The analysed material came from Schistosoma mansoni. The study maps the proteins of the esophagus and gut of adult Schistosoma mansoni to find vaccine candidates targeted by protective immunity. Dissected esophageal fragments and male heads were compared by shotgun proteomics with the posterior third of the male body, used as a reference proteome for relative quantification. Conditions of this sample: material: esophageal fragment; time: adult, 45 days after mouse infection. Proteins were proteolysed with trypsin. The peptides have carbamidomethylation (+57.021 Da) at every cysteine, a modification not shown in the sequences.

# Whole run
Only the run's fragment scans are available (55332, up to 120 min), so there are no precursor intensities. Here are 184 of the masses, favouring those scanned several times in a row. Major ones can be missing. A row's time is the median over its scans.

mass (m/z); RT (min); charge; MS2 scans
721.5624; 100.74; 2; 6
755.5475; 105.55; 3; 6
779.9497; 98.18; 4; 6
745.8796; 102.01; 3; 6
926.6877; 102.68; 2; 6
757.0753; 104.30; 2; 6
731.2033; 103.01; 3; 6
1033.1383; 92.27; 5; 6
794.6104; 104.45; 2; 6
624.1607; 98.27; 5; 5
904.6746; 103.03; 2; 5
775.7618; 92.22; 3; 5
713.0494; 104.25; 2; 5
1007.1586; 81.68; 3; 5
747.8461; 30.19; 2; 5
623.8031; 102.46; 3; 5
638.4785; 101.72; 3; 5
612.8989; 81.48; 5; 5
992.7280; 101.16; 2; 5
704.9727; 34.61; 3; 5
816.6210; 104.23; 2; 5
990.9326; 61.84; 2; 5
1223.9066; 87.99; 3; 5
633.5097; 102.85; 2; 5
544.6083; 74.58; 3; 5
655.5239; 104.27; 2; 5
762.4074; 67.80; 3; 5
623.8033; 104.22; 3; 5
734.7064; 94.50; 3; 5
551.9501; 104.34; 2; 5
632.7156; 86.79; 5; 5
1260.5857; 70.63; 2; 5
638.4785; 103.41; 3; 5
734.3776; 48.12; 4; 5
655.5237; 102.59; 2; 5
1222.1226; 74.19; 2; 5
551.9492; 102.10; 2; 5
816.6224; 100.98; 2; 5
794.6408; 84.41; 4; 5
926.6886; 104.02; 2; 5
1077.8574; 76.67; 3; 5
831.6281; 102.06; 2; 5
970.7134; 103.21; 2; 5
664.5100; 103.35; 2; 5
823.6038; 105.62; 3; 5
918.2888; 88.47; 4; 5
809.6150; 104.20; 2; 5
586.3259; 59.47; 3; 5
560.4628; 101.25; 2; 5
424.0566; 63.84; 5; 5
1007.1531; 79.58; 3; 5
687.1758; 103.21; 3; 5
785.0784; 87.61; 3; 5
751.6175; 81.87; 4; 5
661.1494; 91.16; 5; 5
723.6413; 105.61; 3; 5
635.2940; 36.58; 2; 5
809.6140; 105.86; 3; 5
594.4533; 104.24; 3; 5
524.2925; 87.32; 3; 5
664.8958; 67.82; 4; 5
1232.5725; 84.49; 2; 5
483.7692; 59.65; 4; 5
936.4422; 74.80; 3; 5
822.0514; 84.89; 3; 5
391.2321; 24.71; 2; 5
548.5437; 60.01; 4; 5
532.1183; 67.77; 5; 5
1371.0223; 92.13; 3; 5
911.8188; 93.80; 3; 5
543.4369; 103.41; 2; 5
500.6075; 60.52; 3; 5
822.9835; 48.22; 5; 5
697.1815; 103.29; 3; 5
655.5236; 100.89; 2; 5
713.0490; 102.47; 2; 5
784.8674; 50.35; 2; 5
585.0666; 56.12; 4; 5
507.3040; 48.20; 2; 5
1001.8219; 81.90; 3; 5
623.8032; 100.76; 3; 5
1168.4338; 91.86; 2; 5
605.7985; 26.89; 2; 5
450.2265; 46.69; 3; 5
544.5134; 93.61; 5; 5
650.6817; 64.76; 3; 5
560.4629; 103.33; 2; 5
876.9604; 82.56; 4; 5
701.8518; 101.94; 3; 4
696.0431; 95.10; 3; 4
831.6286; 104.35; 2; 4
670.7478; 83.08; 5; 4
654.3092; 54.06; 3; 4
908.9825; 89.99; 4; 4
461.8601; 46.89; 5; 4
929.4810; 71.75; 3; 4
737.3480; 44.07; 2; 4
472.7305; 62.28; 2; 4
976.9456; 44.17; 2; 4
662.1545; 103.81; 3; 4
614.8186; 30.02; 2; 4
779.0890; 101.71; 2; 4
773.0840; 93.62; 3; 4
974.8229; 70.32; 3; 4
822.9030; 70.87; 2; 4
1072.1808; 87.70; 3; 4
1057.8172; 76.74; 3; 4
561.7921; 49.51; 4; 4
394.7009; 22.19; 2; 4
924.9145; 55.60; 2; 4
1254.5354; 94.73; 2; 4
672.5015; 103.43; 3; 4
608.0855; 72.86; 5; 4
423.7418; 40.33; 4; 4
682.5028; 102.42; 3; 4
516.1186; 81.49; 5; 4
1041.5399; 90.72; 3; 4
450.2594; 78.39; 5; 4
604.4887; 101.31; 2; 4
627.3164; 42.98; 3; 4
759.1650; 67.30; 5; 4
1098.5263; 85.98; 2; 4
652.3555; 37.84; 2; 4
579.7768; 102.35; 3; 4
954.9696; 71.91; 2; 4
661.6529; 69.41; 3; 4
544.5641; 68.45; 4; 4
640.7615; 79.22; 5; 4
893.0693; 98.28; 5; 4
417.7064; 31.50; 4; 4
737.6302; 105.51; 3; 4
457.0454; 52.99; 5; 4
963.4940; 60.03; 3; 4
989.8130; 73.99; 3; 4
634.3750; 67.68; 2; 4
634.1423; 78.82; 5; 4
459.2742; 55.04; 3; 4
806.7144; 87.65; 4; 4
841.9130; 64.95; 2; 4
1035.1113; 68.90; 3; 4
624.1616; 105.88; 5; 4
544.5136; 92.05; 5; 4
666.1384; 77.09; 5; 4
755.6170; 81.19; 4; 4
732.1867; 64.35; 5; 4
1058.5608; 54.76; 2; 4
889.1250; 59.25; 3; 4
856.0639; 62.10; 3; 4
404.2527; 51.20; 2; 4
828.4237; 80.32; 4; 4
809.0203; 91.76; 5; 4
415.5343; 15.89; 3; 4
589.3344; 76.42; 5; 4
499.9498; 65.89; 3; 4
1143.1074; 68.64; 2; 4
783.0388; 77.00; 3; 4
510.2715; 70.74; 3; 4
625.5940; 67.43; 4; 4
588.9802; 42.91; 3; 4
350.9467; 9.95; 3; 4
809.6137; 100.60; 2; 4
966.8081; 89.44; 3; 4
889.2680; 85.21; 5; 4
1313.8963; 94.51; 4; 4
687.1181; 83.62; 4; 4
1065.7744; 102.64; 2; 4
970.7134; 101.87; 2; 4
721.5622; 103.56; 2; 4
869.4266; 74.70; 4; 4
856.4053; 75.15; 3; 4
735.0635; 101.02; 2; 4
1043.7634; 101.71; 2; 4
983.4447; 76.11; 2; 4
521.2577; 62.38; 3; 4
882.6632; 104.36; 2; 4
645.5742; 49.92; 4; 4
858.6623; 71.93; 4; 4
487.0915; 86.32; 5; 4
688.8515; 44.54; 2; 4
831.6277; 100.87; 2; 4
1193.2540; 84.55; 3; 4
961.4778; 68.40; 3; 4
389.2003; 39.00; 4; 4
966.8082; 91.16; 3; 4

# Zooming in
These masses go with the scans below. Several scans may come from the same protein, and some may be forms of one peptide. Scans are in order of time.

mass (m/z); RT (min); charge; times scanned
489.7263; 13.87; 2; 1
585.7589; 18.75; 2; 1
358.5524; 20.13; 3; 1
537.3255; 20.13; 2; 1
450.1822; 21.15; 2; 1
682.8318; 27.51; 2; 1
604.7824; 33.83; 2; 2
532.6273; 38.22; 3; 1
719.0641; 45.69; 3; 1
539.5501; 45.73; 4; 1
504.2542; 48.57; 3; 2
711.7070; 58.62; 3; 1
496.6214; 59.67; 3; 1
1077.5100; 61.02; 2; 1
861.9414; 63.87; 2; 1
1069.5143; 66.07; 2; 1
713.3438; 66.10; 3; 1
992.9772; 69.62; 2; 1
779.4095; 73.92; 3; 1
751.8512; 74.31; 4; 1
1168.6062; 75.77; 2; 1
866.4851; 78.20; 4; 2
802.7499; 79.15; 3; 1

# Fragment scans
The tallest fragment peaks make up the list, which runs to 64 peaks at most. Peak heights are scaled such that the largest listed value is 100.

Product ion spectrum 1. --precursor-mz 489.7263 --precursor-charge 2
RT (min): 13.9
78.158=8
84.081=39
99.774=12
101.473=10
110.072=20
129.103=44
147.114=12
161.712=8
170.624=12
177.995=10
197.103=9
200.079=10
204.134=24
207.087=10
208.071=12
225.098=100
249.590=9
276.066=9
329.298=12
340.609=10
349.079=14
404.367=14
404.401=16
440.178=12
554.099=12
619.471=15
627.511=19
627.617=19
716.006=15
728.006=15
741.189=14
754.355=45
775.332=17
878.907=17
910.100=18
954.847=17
Matches:
- SHCDKFGK (high)
Interpreted peaks: 84.081 = imm(K-NH3), 110.072 = imm(H), 129.103 = y1-H2O, 147.114 = y1, 197.103 = a2, 204.134 = y2, 207.087 = b2-H2O, 225.098 = b2, 754.355 = y6

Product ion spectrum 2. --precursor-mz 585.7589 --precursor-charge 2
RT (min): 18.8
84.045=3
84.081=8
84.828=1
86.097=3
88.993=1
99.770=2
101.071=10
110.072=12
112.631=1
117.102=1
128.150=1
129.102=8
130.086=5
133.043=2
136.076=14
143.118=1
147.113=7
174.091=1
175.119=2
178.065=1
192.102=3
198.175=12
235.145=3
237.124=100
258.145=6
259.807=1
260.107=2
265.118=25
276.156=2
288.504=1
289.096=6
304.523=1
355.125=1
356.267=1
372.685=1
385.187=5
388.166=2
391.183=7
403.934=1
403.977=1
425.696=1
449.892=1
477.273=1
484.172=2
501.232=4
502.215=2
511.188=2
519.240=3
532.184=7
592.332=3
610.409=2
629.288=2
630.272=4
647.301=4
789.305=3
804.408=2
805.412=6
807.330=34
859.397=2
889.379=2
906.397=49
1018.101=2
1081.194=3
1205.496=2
Matches:
- TYVCQQDEK (very high)
Interpreted peaks: 84.045 = imm(E-H2O), 84.081 = imm(K-NH3), 101.071 = imm(Q), 129.102 = y1-H2O, 130.086 = y1-NH3, 133.043 = imm(C(cam)), 136.076 = imm(Y), 147.113 = y1, 237.124 = a2, 258.145 = y2-H2O, 260.107 = int. VC, 265.118 = b2, 276.156 = y2, 289.096 = int. CQ, 388.166 = int. VCQ, 391.183 = y3, 501.232 = y4-H2O, 502.215 = y4-NH3, 519.240 = y4, 532.184 = int. CQQD, 629.288 = y5-H2O, 630.272 = y5-NH3, 647.301 = y5, 807.330 = y6, 889.379 = y7-NH3, 906.397 = y7

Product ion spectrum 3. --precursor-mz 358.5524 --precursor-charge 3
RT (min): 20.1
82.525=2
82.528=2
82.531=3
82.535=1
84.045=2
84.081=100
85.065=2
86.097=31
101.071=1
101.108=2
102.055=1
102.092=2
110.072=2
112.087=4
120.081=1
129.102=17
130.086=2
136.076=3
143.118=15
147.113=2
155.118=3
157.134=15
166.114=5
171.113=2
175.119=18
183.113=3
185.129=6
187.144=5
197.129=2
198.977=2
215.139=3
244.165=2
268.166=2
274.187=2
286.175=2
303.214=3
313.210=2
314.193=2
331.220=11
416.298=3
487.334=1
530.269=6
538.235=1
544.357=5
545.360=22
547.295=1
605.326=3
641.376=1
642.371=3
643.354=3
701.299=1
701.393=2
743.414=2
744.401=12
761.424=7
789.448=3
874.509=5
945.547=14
Matches:
- KAITLTDRR (very high)
Interpreted peaks: 84.081 = imm(K-NH3), 86.097 = imm(L/I), 101.108 = a1, 112.087 = imm(R-NH3), 166.114 = y2++, 175.119 = y1, 183.113 = b2-NH3, 268.166 = int. AIT-H2O, 286.175 = int. AIT, 313.210 = y2-H2O, 314.193 = y2-NH3, 331.220 = y2, 530.269 = y4-NH3, 547.295 = y4, 642.371 = y5-H2O, 643.354 = y5-NH3, 743.414 = y6-H2O, 744.401 = y6-NH3, 761.424 = y6, 874.509 = y7, 945.547 = y8

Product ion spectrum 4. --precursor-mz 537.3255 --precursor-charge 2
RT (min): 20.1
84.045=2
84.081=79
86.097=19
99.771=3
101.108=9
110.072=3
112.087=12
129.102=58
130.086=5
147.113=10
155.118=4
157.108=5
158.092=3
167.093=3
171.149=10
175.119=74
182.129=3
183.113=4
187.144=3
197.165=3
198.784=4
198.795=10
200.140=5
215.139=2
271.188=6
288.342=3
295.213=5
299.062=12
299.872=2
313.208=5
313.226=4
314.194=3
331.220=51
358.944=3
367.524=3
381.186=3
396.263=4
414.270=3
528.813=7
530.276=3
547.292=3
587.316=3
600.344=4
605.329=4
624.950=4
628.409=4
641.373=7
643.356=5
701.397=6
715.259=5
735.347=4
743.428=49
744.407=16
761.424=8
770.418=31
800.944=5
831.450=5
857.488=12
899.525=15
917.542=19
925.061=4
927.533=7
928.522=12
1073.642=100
Same neutral mass as scan 3, at another charge and at about the same time. Shared peaks include scan 3's y1, y2, y4 and y6.
Matches:
- KAITLTDRR (very high)
Interpreted peaks: 84.081 = imm(K-NH3), 86.097 = imm(L/I), 101.108 = a1, 112.087 = imm(R-NH3), 157.108 = y1-H2O, 158.092 = y1-NH3, 175.119 = y1, 182.129 = b2-H2O, 183.113 = b2-NH3, 187.144 = int. IT-CO, 200.140 = b2, 215.139 = int. IT, 295.213 = b3-H2O, 313.208 = y2-H2O, 313.226 = b3, 314.194 = y2-NH3, 331.220 = y2, 396.263 = b4-H2O, 414.270 = b4, 528.813 = prec-NH3++, 530.276 = y4-NH3, 547.292 = y4, 628.409 = b6, 643.356 = y5-NH3, 743.428 = b7, 744.407 = y6-NH3, 761.424 = y6, 857.488 = y7-NH3, 899.525 = b8, 927.533 = y8-H2O, 928.522 = y8-NH3, 1073.642 = prec

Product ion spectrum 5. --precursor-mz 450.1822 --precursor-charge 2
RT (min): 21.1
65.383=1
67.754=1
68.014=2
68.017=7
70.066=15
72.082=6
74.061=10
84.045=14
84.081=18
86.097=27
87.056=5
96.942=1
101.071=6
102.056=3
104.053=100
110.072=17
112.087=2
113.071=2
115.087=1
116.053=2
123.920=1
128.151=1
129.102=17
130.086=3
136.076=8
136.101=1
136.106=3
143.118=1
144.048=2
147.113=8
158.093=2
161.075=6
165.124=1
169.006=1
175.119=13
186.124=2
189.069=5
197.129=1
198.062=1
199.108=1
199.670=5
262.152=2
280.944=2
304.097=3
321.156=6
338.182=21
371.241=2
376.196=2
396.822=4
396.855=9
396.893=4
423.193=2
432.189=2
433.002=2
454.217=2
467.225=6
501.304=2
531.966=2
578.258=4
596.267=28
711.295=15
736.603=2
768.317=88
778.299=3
Matches:
- MGDEEYR (very high)
Interpreted peaks: 84.045 = imm(E-H2O), 102.056 = imm(E), 104.053 = imm(M), 112.087 = imm(R-NH3), 136.076 = imm(Y), 158.093 = y1-NH3, 161.075 = a2, 175.119 = y1, 189.069 = b2, 304.097 = b3, 321.156 = y2-NH3, 338.182 = y2, 467.225 = y3, 578.258 = y4-H2O, 596.267 = y4, 711.295 = y5, 768.317 = y6

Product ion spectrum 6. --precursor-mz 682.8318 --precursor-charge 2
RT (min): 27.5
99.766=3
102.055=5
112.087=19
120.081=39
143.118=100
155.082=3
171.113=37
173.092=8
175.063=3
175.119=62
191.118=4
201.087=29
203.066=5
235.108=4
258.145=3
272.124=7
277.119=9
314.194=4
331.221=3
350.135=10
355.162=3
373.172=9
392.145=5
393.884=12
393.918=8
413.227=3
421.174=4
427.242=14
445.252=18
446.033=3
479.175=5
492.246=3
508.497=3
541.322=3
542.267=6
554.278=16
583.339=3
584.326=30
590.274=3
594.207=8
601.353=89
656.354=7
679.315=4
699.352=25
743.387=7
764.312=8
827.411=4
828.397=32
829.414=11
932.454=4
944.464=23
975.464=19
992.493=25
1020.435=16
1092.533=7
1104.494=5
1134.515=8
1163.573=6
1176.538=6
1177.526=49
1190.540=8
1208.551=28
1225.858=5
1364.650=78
Matches:
- AVSDFEDGNVRR (very high)
Interpreted peaks: 102.055 = imm(E), 112.087 = imm(R-NH3), 120.081 = imm(F), 143.118 = a2, 171.113 = b2, 175.119 = y1, 203.066 = int. SD, 258.145 = b3, 277.119 = int. FE, 314.194 = y2-NH3, 331.221 = y2, 350.135 = int. SDF, 355.162 = b4-H2O, 373.172 = b4, 392.145 = int. DFE, 427.242 = int. GNVR, 479.175 = int. SDFE, 584.326 = y5-NH3, 601.353 = y5, 699.352 = y6-NH3, 764.312 = b7, 827.411 = y7-H2O, 828.397 = y7-NH3, 975.464 = y8-NH3, 992.493 = y8, 1176.538 = y10-H2O, 1177.526 = y10-NH3, 1190.540 = b11, 1364.650 = prec

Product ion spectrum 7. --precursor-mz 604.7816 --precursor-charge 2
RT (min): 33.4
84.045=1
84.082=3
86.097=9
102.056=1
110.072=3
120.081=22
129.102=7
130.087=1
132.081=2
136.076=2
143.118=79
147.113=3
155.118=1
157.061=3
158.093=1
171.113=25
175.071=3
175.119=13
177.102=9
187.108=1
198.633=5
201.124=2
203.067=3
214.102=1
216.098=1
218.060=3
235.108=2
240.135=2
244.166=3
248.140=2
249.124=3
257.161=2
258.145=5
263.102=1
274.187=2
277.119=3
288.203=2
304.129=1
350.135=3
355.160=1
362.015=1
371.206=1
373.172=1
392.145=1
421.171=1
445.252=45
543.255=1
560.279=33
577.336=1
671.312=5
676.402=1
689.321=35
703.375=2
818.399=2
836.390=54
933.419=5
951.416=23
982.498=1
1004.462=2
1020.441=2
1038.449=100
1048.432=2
Relative to scan 6, the neutral mass is about 156.10 Da lighter. Recurring here: scan 6's b2, b3, b4 and y1. Moved by the same mass: scan 6's y5 to 445.252 (y4 here), y8 to 836.390 (y7 here).
Matches:
- AVSDFEDGNVR (very high)
Interpreted peaks: 84.045 = imm(E-H2O), 102.056 = imm(E), 120.081 = imm(F), 143.118 = a2, 158.093 = y1-NH3, 171.113 = b2, 175.071 = int. SD-CO, 175.119 = y1, 187.108 = int. VS, 203.067 = int. SD, 235.108 = int. DF-CO, 240.135 = b3-H2O, 249.124 = int. FE-CO, 257.161 = y2-NH3, 258.145 = b3, 263.102 = int. DF, 274.187 = y2, 277.119 = int. FE, 350.135 = int. SDF, 355.160 = b4-H2O, 371.206 = y3-NH3, 373.172 = b4, 392.145 = int. DFE, 445.252 = y4, 543.255 = y5-NH3, 560.279 = y5, 671.312 = y6-H2O, 689.321 = y6, 836.390 = y7, 951.416 = y8, 1020.441 = y9-H2O, 1038.449 = y9

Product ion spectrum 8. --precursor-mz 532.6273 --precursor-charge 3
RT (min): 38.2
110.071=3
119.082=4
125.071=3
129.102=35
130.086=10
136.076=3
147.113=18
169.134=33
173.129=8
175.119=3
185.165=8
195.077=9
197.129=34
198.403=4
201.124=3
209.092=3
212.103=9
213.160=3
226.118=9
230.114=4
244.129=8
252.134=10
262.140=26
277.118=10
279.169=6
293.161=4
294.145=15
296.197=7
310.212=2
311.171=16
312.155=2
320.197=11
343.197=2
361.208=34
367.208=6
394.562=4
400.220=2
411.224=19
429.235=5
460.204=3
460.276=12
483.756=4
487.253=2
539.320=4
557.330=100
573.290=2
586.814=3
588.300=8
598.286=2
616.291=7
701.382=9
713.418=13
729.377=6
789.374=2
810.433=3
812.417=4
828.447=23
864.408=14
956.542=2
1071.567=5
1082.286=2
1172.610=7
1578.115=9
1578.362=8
Matches:
- NPVITDKDGVPVVDK (very high)
Interpreted peaks: 129.102 = y1-H2O, 130.086 = y1-NH3, 147.113 = y1, 169.134 = int. PV-CO, 185.165 = int. VI-CO, 195.077 = b2-NH3, 197.129 = int. PV, 212.103 = b2, 213.160 = int. VI, 244.129 = y2-H2O, 262.140 = y2, 279.169 = y5++, 293.161 = b3-H2O, 294.145 = b3-NH3, 296.197 = int. VPV, 310.212 = int. PVI, 311.171 = b3, 343.197 = y3-H2O, 361.208 = y3, 400.220 = int. KDGV, 411.224 = int. PVVD, 429.235 = y12+++, 460.204 = int. TDKD, 460.276 = y4, 539.320 = y5-H2O, 557.330 = y5, 586.814 = y11++, 713.418 = y7, 810.433 = y8-H2O, 828.447 = y8, 956.542 = y9, 1071.567 = y10, 1172.610 = y11

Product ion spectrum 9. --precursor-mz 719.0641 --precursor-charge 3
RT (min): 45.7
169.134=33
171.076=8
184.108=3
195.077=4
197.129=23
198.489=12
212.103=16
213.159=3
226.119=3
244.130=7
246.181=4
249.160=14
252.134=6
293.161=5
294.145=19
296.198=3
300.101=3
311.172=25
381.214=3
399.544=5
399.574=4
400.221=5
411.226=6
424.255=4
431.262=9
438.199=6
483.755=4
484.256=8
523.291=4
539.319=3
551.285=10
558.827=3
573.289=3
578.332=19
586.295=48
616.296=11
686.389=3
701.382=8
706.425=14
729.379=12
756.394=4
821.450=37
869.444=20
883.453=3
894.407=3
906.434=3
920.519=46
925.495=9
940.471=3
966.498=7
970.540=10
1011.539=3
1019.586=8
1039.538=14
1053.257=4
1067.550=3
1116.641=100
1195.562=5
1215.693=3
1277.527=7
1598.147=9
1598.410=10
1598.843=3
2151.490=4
Against scan 8, the neutral mass is about 559.31 Da heavier. Recurring here: scan 8's b2 and b3. Moved by the same mass: scan 8's y1 to 706.425 (y6 here), y2 to 821.450 (y7 here), y3 to 920.519 (y8 here), y4 to 1019.586 (y9 here), y5 to 1116.641 (y10 here).
Matches:
- NPVITDKDGVPVVDKFGQVK (very high)
Interpreted peaks: 169.134 = int. PV-CO, 184.108 = a2, 195.077 = b2-NH3, 197.129 = int. PV, 212.103 = b2, 213.159 = int. VI, 244.130 = int. DK, 246.181 = y2, 293.161 = b3-H2O, 294.145 = b3-NH3, 296.198 = int. VPV, 311.172 = b3, 400.221 = int. KDGV, 411.226 = y7++, 424.255 = b4, 431.262 = y4, 539.319 = int. PVVDK, 558.827 = y10++, 578.332 = y5, 686.389 = int. PVVDKF, 706.425 = y6, 821.450 = y7, 883.453 = b8, 920.519 = y8, 940.471 = b9, 1019.586 = y9, 1039.538 = b10, 1116.641 = y10

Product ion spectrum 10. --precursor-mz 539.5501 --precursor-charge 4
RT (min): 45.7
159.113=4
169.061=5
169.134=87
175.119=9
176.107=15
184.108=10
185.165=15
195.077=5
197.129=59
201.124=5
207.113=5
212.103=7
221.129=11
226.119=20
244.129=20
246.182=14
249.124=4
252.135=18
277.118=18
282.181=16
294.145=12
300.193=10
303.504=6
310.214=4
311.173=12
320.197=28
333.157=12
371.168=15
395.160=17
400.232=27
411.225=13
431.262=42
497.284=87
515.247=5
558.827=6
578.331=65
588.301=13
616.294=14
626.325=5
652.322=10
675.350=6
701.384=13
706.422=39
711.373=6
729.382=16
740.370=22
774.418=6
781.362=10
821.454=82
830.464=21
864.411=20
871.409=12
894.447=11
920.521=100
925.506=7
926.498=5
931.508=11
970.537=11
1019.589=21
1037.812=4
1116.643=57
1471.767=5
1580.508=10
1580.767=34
Same neutral mass as scan 9, at another charge and at about the same time. Recurring here: scan 9's y4, y5, y6, y7, y8, y9, y10 and y10++.
Matches:
- NPVITDKDGVPVVDKFGQVK (very high)
Interpreted peaks: 184.108 = a2, 195.077 = b2-NH3, 212.103 = b2, 246.182 = y2, 294.145 = b3-NH3, 310.214 = int. PVI, 311.173 = b3, 333.157 = int. FGQ, 411.225 = int. PVVD, 431.262 = y4, 558.827 = y10++, 578.331 = y5, 706.422 = y6, 821.454 = y7, 920.521 = y8, 1019.589 = y9, 1116.643 = y10
Looks chimeric with: VSLVYGQMNEPPGAR, charge 3, m/z 539.94; its peaks: 175.119 = y1, 300.193 = b3, 400.232 = y4, 497.284 = y5, 626.325 = y6, 740.370 = y7, 871.409 = y8

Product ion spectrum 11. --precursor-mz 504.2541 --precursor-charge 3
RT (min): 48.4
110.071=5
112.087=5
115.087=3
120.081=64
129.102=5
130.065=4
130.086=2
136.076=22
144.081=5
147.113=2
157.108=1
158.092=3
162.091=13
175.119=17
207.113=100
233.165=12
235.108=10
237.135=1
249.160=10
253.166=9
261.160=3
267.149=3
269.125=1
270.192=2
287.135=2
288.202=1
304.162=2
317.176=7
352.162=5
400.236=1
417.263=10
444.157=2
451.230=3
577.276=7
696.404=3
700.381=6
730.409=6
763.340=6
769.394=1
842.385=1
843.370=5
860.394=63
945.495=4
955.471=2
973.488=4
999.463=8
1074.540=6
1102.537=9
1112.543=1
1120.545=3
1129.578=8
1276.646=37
Matches:
- SFFLRPGECLER (very high)
Interpreted peaks: 112.087 = imm(R-NH3), 120.081 = imm(F), 157.108 = y1-H2O, 158.092 = y1-NH3, 175.119 = y1, 207.113 = a2, 233.165 = int. FL-CO, 235.108 = b2, 261.160 = int. FL, 270.192 = int. LR, 287.135 = y2-NH3, 304.162 = y2, 317.176 = b5-H2O++, 417.263 = int. FLR, 444.157 = int. PGEC, 577.276 = y4, 730.409 = b6-H2O, 763.340 = y6, 842.385 = y7-H2O, 843.370 = y7-NH3, 860.394 = y7, 999.463 = y8-NH3, 1112.543 = y9-NH3, 1129.578 = y9, 1276.646 = y10

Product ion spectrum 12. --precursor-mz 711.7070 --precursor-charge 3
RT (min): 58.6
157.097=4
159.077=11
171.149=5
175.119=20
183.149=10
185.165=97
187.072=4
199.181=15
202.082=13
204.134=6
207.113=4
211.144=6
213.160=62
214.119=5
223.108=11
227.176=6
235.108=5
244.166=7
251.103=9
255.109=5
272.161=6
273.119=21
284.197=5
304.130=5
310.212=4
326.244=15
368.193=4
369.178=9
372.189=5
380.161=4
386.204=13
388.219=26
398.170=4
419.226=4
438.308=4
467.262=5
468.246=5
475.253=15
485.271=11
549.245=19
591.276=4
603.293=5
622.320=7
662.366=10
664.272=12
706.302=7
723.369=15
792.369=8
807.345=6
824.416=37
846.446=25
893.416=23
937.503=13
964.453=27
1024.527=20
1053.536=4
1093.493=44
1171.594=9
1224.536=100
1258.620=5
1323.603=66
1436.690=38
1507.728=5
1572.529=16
Matches:
- VILVNSALVMEATKDCVDR (very high)
Interpreted peaks: 159.077 = int. SA, 175.119 = y1, 185.165 = a2, 199.181 = int. IL-CO, 202.082 = int. NS, 213.160 = b2, 214.119 = int. VN, 227.176 = int. IL, 272.161 = int. SAL, 273.119 = y2-NH3, 284.197 = int. ALV, 326.244 = b3, 372.189 = y3-NH3, 386.204 = int. NSAL, 549.245 = y4, 603.293 = y16+++, 664.272 = y5, 792.369 = y6, 893.416 = y7, 964.453 = y8, 1093.493 = y9, 1224.536 = y10, 1323.603 = y11, 1436.690 = y12, 1507.728 = y13

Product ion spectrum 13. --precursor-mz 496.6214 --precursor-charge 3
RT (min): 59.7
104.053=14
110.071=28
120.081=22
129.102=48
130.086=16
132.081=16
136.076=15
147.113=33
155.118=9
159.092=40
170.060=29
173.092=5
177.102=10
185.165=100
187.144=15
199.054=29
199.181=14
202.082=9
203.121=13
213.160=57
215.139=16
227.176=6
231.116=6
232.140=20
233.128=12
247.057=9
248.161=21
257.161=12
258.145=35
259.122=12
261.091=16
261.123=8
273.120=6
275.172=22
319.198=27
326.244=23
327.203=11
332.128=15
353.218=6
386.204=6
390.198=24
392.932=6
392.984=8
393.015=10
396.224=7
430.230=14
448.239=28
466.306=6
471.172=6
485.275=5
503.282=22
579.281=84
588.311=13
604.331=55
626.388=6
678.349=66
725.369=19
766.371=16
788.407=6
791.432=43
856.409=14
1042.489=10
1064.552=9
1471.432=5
Relative to scan 12, this peptide measures about 645.26 Da lighter. Recurring here: scan 12's b2 and b3. Shifted by that mass: scan 12's y6 to 147.113 (y1 here), y7 to 248.161 (y2 here), y8 to 319.198 (y3 here), y9 to 448.239 (y4 here), y10 to 579.281 (y5 here).
Matches:
- VILVNSALVMEATK (very high)
Interpreted peaks: 104.053 = imm(M), 129.102 = y1-H2O, 130.086 = y1-NH3, 147.113 = y1, 173.092 = int. AT, 185.165 = a2, 199.181 = int. IL-CO, 202.082 = int. NS, 203.121 = int. VM-CO, 213.160 = b2, 227.176 = int. IL, 231.116 = int. VM, 248.161 = y2, 261.091 = int. ME, 273.120 = int. NSA, 319.198 = y3, 326.244 = b3, 327.203 = int. LVN, 332.128 = int. MEA, 386.204 = int. NSAL, 396.224 = y7++, 430.230 = y4-H2O, 448.239 = y4, 579.281 = y5, 626.388 = b6, 678.349 = y6, 791.432 = y7
Looks chimeric with: WPYWMHQLDGR, charge 3, m/z 496.90; its peaks: 232.140 = y2, 588.311 = y5, 725.369 = y6, 856.409 = y7, 1042.489 = y8

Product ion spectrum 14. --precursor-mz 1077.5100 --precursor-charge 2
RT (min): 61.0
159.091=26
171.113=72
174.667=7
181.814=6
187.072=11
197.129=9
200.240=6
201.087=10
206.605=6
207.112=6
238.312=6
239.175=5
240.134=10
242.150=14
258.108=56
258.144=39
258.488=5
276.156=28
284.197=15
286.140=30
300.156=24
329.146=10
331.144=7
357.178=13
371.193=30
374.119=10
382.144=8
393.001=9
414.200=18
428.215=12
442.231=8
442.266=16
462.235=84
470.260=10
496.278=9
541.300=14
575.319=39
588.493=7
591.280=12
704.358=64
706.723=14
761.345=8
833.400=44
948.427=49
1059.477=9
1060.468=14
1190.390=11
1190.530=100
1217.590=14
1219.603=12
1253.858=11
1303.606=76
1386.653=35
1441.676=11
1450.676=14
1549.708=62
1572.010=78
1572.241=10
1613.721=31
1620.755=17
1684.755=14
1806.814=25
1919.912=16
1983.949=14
Matches:
- AVIGEAYM[Oxidation]LNQDEELWEK (very high)
Interpreted peaks: 159.091 = imm(W), 171.113 = b2, 187.072 = int. GE, 201.087 = int. EA, 258.108 = int. GEA, 258.144 = y2-H2O, 276.156 = y2, 284.197 = b3, 300.156 = int. IGE, 371.193 = int. IGEA, 374.119 = int. DEE, 382.144 = int. AYM[Oxidation], 442.266 = a5, 462.235 = y3, 470.260 = b5, 541.300 = b6, 575.319 = y4, 704.358 = b7, 833.400 = y6, 948.427 = y7, 1059.477 = y8-NH3, 1190.530 = y9, 1303.606 = y10, 1386.653 = y11-CH4SO, 1450.676 = b13, 1549.708 = y12-CH4SO, 1613.721 = y12, 1620.755 = y13-CH4SO, 1684.755 = y13, 1806.814 = y15-CH4SO, 1919.912 = y16-CH4SO

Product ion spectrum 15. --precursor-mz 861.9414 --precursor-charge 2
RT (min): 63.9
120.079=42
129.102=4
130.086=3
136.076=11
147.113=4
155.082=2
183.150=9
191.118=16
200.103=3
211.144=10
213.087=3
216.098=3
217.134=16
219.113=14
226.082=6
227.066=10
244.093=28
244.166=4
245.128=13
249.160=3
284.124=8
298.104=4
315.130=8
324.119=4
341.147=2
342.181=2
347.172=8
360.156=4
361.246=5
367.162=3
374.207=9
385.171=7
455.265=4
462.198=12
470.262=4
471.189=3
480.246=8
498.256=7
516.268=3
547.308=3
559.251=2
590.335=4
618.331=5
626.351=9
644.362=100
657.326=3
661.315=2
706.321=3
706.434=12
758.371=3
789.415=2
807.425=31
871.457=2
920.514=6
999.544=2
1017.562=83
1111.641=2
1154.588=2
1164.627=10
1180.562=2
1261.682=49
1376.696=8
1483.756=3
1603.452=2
Matches:
- FAQDPFPLYPGETLK (very high)
Interpreted peaks: 120.079 = imm(F), 129.102 = y1-H2O, 130.086 = y1-NH3, 136.076 = imm(Y), 147.113 = y1, 155.082 = int. PG, 183.150 = int. PL-CO, 191.118 = a2, 200.103 = int. AQ, 211.144 = int. PL, 213.087 = int. DP, 216.098 = int. QD-CO, 217.134 = int. PF-CO, 219.113 = b2, 244.093 = int. QD, 245.128 = int. PF, 284.124 = int. PGE, 315.130 = int. AQD, 341.147 = int. QDP, 342.181 = int. PFP, 347.172 = b3, 360.156 = int. DPF, 361.246 = y3, 374.207 = int. PLY, 385.171 = int. PGET, 455.265 = int. PFPL, 462.198 = b4, 498.256 = int. PGETL, 547.308 = y5, 559.251 = b5, 618.331 = int. PFPLY, 626.351 = y6-H2O, 644.362 = y6, 657.326 = int. PLYPGE, 706.321 = b6, 789.415 = y7-H2O, 807.425 = y7, 920.514 = y8, 999.544 = y9-H2O, 1017.562 = y9, 1164.627 = y10, 1261.682 = y11

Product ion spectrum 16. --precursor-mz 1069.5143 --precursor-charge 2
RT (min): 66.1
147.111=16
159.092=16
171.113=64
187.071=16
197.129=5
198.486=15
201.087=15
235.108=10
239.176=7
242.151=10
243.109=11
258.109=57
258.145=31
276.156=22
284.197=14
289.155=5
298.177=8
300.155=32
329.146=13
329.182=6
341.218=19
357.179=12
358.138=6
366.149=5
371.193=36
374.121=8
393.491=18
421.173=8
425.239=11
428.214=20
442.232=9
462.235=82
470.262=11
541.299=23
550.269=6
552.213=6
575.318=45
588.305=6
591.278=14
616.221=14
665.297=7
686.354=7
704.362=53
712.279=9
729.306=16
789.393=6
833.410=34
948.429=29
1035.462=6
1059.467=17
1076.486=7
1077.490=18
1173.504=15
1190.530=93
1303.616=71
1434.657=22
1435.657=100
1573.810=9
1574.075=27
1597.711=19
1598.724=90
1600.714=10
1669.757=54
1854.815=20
Against scan 14, the neutral mass is about 15.99 Da lighter. Shared peaks include scan 14's b7, y2, y3, y4, y6, y7, y9 and y10. Shifted by that mass: that scan's b13 to 1434.657, y12 to 1597.711.
Matches:
- AVIGEAYMLNQDEELWEK (very high)
Interpreted peaks: 147.111 = y1, 159.092 = imm(W), 171.113 = b2, 187.071 = int. GE, 201.087 = int. EA, 235.108 = int. AY, 243.109 = int. NQ, 258.109 = int. GEA, 258.145 = y2-H2O, 276.156 = y2, 284.197 = b3, 300.155 = int. IGE, 341.218 = b4, 358.138 = int. NQD, 366.149 = int. AYM, 371.193 = int. IGEA, 374.121 = int. DEE, 421.173 = int. GEAY, 462.235 = y3, 470.262 = b5, 541.299 = b6, 575.318 = y4, 686.354 = b7-H2O, 704.362 = b7, 833.410 = y6, 948.429 = y7, 1059.467 = y8-NH3, 1076.486 = y8, 1173.504 = y9-NH3, 1190.530 = y9, 1303.616 = y10, 1434.657 = b13, 1597.711 = y12, 1854.815 = y15

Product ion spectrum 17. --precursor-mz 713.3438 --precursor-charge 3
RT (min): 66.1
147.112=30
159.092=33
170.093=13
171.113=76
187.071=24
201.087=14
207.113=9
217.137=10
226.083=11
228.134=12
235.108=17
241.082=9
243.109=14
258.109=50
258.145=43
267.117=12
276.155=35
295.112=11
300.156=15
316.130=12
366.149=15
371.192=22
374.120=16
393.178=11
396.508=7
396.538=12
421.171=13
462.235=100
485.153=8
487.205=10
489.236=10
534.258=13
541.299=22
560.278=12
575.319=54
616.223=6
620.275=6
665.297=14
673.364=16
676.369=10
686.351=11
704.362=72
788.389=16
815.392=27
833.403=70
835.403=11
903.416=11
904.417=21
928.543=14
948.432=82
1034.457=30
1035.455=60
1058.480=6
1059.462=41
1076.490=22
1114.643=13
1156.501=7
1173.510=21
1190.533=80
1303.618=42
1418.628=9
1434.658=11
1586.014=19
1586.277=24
Same neutral mass as scan 16, at another charge and at about the same time. The peaks in common include that scan's y2, y3, y4, y6, y7, y8, y9 and y10.
Matches:
- AVIGEAYMLNQDEELWEK (very high)
Interpreted peaks: 147.112 = y1, 159.092 = imm(W), 171.113 = b2, 187.071 = int. GE, 201.087 = int. EA, 207.113 = int. AY-CO, 228.134 = int. LN, 235.108 = int. AY, 243.109 = int. NQ, 258.109 = int. GEA, 258.145 = y2-H2O, 267.117 = int. YM-CO, 276.155 = y2, 295.112 = int. YM, 300.156 = int. IGE, 316.130 = int. WE, 366.149 = int. AYM, 371.192 = int. IGEA, 374.120 = int. DEE, 421.171 = int. GEAY, 462.235 = y3, 487.205 = int. DEEL, 541.299 = b6, 575.319 = y4, 676.369 = a7, 686.351 = b7-H2O, 704.362 = b7, 815.392 = y6-H2O, 833.403 = y6, 835.403 = b8, 948.432 = y7, 1058.480 = y8-H2O, 1059.462 = y8-NH3, 1076.490 = y8, 1173.510 = y9-NH3, 1190.533 = y9, 1303.618 = y10, 1434.658 = b13
Looks chimeric with: NMTADDVQNIMDDIQEQR, charge 3, m/z 712.65; its peaks: 560.278 = y4, 673.364 = y5, 788.389 = y6, 903.416 = y7, 1034.457 = y8

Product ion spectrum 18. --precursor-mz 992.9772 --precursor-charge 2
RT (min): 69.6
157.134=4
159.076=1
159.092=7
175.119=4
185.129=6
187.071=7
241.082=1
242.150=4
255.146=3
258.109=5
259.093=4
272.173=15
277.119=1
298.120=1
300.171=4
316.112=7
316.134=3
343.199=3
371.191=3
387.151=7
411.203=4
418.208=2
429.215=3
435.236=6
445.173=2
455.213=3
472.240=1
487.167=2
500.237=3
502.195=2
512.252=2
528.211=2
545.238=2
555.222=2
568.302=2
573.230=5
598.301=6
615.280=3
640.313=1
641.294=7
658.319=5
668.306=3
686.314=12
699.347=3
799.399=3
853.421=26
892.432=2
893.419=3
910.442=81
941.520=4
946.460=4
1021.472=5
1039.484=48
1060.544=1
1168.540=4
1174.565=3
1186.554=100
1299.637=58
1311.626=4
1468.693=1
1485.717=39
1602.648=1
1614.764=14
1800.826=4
Matches:
- IAGEEWLFEGPGTYYPR (very high)
Interpreted peaks: 157.134 = a2, 159.076 = int. GT, 159.092 = imm(W), 175.119 = y1, 185.129 = b2, 187.071 = int. GE, 241.082 = int. EE-H2O, 242.150 = b3, 255.146 = y2-NH3, 258.109 = int. AGE, 259.093 = int. EE, 272.173 = y2, 277.119 = int. FE, 300.171 = int. WL, 316.112 = int. GEE, 343.199 = a4, 371.191 = b4, 387.151 = int. AGEE, 411.203 = int. EWL-H2O, 418.208 = y3-NH3, 429.215 = int. EWL, 435.236 = y3, 445.173 = int. EEW, 472.240 = a5, 500.237 = b5, 502.195 = int. GEEW, 598.301 = y4, 658.319 = a6, 668.306 = b6-H2O, 686.314 = b6, 699.347 = y5, 799.399 = b7, 853.421 = y7, 892.432 = y8-H2O, 893.419 = y8-NH3, 910.442 = y8, 946.460 = b8, 1021.472 = y9-H2O, 1039.484 = y9, 1168.540 = y10-H2O, 1186.554 = y10, 1299.637 = y11, 1468.693 = y12-NH3, 1485.717 = y12, 1614.764 = y13, 1800.826 = y15

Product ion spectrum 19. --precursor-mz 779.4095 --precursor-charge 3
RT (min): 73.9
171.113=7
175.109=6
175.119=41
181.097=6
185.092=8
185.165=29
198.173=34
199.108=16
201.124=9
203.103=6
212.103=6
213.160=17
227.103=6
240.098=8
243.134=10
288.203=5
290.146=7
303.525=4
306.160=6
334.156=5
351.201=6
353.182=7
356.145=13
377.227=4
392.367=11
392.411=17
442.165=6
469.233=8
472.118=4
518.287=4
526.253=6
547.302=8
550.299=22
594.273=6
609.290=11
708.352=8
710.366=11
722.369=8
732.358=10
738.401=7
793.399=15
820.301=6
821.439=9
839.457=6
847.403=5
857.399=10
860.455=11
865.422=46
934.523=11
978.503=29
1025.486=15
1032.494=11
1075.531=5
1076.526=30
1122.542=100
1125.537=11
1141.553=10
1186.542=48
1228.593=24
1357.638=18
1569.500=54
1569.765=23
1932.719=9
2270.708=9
Matches:
- IVLGPEELTVVPTMM[Oxidation]YCVIR (high)
Interpreted peaks: 175.119 = y1, 185.165 = a2, 213.160 = b2, 288.203 = y2, 356.145 = int. PEE, 547.302 = y4, 710.366 = y5, 738.401 = b7, 793.399 = y6-CH4SO, 857.399 = y6, 934.523 = b9-H2O, 1025.486 = y8-CH4SO, 1122.542 = y9-CH4SO, 1186.542 = y9

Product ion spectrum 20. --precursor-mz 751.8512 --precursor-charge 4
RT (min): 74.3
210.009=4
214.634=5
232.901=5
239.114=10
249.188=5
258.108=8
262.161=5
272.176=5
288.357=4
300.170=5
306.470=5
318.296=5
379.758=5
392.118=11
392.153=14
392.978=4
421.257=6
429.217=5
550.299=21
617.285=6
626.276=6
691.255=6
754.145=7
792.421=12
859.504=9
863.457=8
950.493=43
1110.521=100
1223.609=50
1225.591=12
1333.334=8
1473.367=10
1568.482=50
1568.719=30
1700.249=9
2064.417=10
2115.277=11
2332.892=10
Matches:
- AGEEWLITHEDAEYHICSALEEFVR (high)
Interpreted peaks: 239.114 = int. TH, 258.108 = b3, 272.176 = int. WL-CO, 300.170 = int. WL, 421.257 = y3, 550.299 = y4, 792.421 = y6, 863.457 = y7, 950.493 = y8, 1110.521 = y9, 1223.609 = y10

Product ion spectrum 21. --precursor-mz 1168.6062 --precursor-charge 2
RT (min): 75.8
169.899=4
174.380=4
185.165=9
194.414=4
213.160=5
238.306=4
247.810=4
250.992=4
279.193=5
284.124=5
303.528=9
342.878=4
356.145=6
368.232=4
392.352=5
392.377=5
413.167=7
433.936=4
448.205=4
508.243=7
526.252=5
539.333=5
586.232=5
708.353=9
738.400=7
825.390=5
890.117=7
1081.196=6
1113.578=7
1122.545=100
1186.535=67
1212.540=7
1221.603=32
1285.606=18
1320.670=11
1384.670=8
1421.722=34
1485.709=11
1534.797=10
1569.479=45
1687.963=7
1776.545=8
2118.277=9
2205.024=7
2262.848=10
Matches:
- IVLGPEELTVVPTMM[Oxidation]YCVIR (low)
- IVLGPEELTVVPTM[Oxidation]MYCVIR (low)
The doubt is over which residue is modified.
Interpreted peaks (best match): 185.165 = a2, 213.160 = b2, 284.124 = int. GPE, 356.145 = int. PEE, 413.167 = int. GPEE, 738.400 = b7, 1122.545 = y9-CH4SO, 1186.535 = y9, 1221.603 = y10-CH4SO, 1285.606 = y10, 1320.670 = y11-CH4SO, 1384.670 = y11, 1421.722 = y12-CH4SO, 1485.709 = y12, 1534.797 = y13-CH4SO

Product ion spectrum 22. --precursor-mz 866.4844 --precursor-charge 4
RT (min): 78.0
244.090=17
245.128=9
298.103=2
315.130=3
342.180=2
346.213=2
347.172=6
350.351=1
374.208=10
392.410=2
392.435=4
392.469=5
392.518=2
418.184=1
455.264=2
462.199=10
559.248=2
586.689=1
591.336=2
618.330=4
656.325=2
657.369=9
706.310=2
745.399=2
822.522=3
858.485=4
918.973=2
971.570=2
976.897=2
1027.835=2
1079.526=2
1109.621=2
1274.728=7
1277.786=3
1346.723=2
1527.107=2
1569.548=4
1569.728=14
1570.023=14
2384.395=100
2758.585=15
Compared with scan 15, this peptide measures about 1740.04 Da heavier. The peaks in common include scan 15's b3, b4, b5 and b6. Shifted by that mass: scan 15's y6 to 2384.395 (y22 here).
Matches:
- FAQDPFPLYPGETLKDIVRPLPVVLPNSALR (low)
Interpreted peaks: 245.128 = int. PF, 315.130 = int. AQD, 342.180 = int. PFP, 347.172 = b3, 374.208 = int. PLY, 455.264 = int. PFPL, 462.199 = b4, 559.248 = b5, 618.330 = int. PFPLY, 657.369 = y6, 706.310 = b6, 822.522 = y15++, 1079.526 = b9, 2384.395 = y22

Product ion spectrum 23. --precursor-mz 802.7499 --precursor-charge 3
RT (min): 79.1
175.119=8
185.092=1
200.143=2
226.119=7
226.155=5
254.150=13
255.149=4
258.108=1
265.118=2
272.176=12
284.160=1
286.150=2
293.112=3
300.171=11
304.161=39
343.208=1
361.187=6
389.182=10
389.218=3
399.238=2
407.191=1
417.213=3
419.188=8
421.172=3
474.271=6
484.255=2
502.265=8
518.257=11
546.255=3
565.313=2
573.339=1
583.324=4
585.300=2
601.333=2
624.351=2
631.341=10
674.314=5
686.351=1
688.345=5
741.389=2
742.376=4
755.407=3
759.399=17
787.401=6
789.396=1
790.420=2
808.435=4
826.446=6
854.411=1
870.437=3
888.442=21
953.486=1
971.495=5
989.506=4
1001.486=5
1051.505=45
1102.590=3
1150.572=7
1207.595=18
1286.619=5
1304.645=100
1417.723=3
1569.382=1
Matches:
- WLVTTPGAYLPGVYEQIVDER (very high)
Interpreted peaks: 175.119 = y1, 226.119 = int. PGA, 254.150 = int. PGV, 258.108 = int. EQ, 265.118 = int. YE-CO, 272.176 = a2, 286.150 = y2-H2O, 293.112 = int. YE, 300.171 = b2, 304.161 = y2, 389.182 = int. PGAY, 399.238 = b3, 417.213 = int. PGVY, 419.188 = y3, 421.172 = int. YEQ, 502.265 = int. PGAYL, 518.257 = y4, 546.255 = int. PGVYE, 573.339 = a5, 583.324 = b5-H2O, 601.333 = b5, 631.341 = y5, 674.314 = int. PGVYEQ, 741.389 = y6-H2O, 742.376 = y6-NH3, 755.407 = b7, 759.399 = y6, 808.435 = b8-H2O, 826.446 = b8, 870.437 = y7-H2O, 888.442 = y7, 971.495 = b9-H2O, 989.506 = b9, 1051.505 = y8, 1102.590 = b10, 1150.572 = y9, 1207.595 = y10, 1304.645 = y11, 1417.723 = y12

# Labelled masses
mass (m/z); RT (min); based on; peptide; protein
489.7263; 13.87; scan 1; SHCDKFGK; Major vault protein (A0A5K4F4G0)
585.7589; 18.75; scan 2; TYVCQQDEK; Major vault protein (A0A5K4F4G0)
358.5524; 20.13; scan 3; KAITLTDRR; Major vault protein (A0A5K4F4G0)
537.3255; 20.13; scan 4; KAITLTDRR; Major vault protein (A0A5K4F4G0)
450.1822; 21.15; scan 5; MGDEEYR; Major vault protein (A0A5K4F4G0)
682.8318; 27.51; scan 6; AVSDFEDGNVRR; Major vault protein (A0A5K4F4G0)
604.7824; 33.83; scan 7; AVSDFEDGNVR; Major vault protein (A0A5K4F4G0)
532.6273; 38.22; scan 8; NPVITDKDGVPVVDK; Major vault protein (A0A5K4F4G0)
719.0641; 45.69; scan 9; NPVITDKDGVPVVDKFGQVK; Major vault protein (A0A5K4F4G0)
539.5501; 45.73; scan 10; NPVITDKDGVPVVDKFGQVK; Major vault protein (A0A5K4F4G0)
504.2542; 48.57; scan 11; SFFLRPGECLER; Major vault protein (A0A5K4F4G0)
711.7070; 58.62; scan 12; VILVNSALVMEATKDCVDR; Major vault protein (A0A5K4F4G0)
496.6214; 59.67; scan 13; VILVNSALVMEATK; Major vault protein (A0A5K4F4G0)
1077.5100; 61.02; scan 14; AVIGEAYM[Oxidation]LNQDEELWEK; Major vault protein (A0A5K4F4G0)
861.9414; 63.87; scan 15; FAQDPFPLYPGETLK; Major vault protein (A0A5K4F4G0)
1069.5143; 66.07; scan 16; AVIGEAYMLNQDEELWEK; Major vault protein (A0A5K4F4G0)
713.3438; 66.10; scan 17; AVIGEAYMLNQDEELWEK; Major vault protein (A0A5K4F4G0)
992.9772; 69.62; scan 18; IAGEEWLFEGPGTYYPR; Major vault protein (A0A5K4F4G0)
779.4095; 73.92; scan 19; IVLGPEELTVVPTMM[Oxidation]YCVIR; Major vault protein (A0A5K4F4G0)
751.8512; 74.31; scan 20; AGEEWLITHEDAEYHICSALEEFVR; Major vault protein (A0A5K4F4G0)
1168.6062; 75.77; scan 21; IVLGPEELTVVPTMM[Oxidation]YCVIR (site uncertain); Major vault protein (A0A5K4F4G0)
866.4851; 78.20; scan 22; FAQDPFPLYPGETLKDIVRPLPVVLPNSALR (uncertain); Major vault protein (A0A5K4F4G0), if the peptide is right
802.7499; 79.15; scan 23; WLVTTPGAYLPGVYEQIVDER; Major vault protein (A0A5K4F4G0)

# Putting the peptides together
- Scans 1, 2, 3, 4, 5, 6, 7, 8, 9, 10, 11, 12, 13, 14, 15, 16, 17, 18, 19, 20, 21 and 23: 17 peptides of Major vault protein (A0A5K4F4G0). These scans cover residues 36-84, 87-108, 127-155, 168-186, 197-226, 235-242, 246-270, 308-319 and 412-429 of its 870 residues. Scan 22 may belong here too.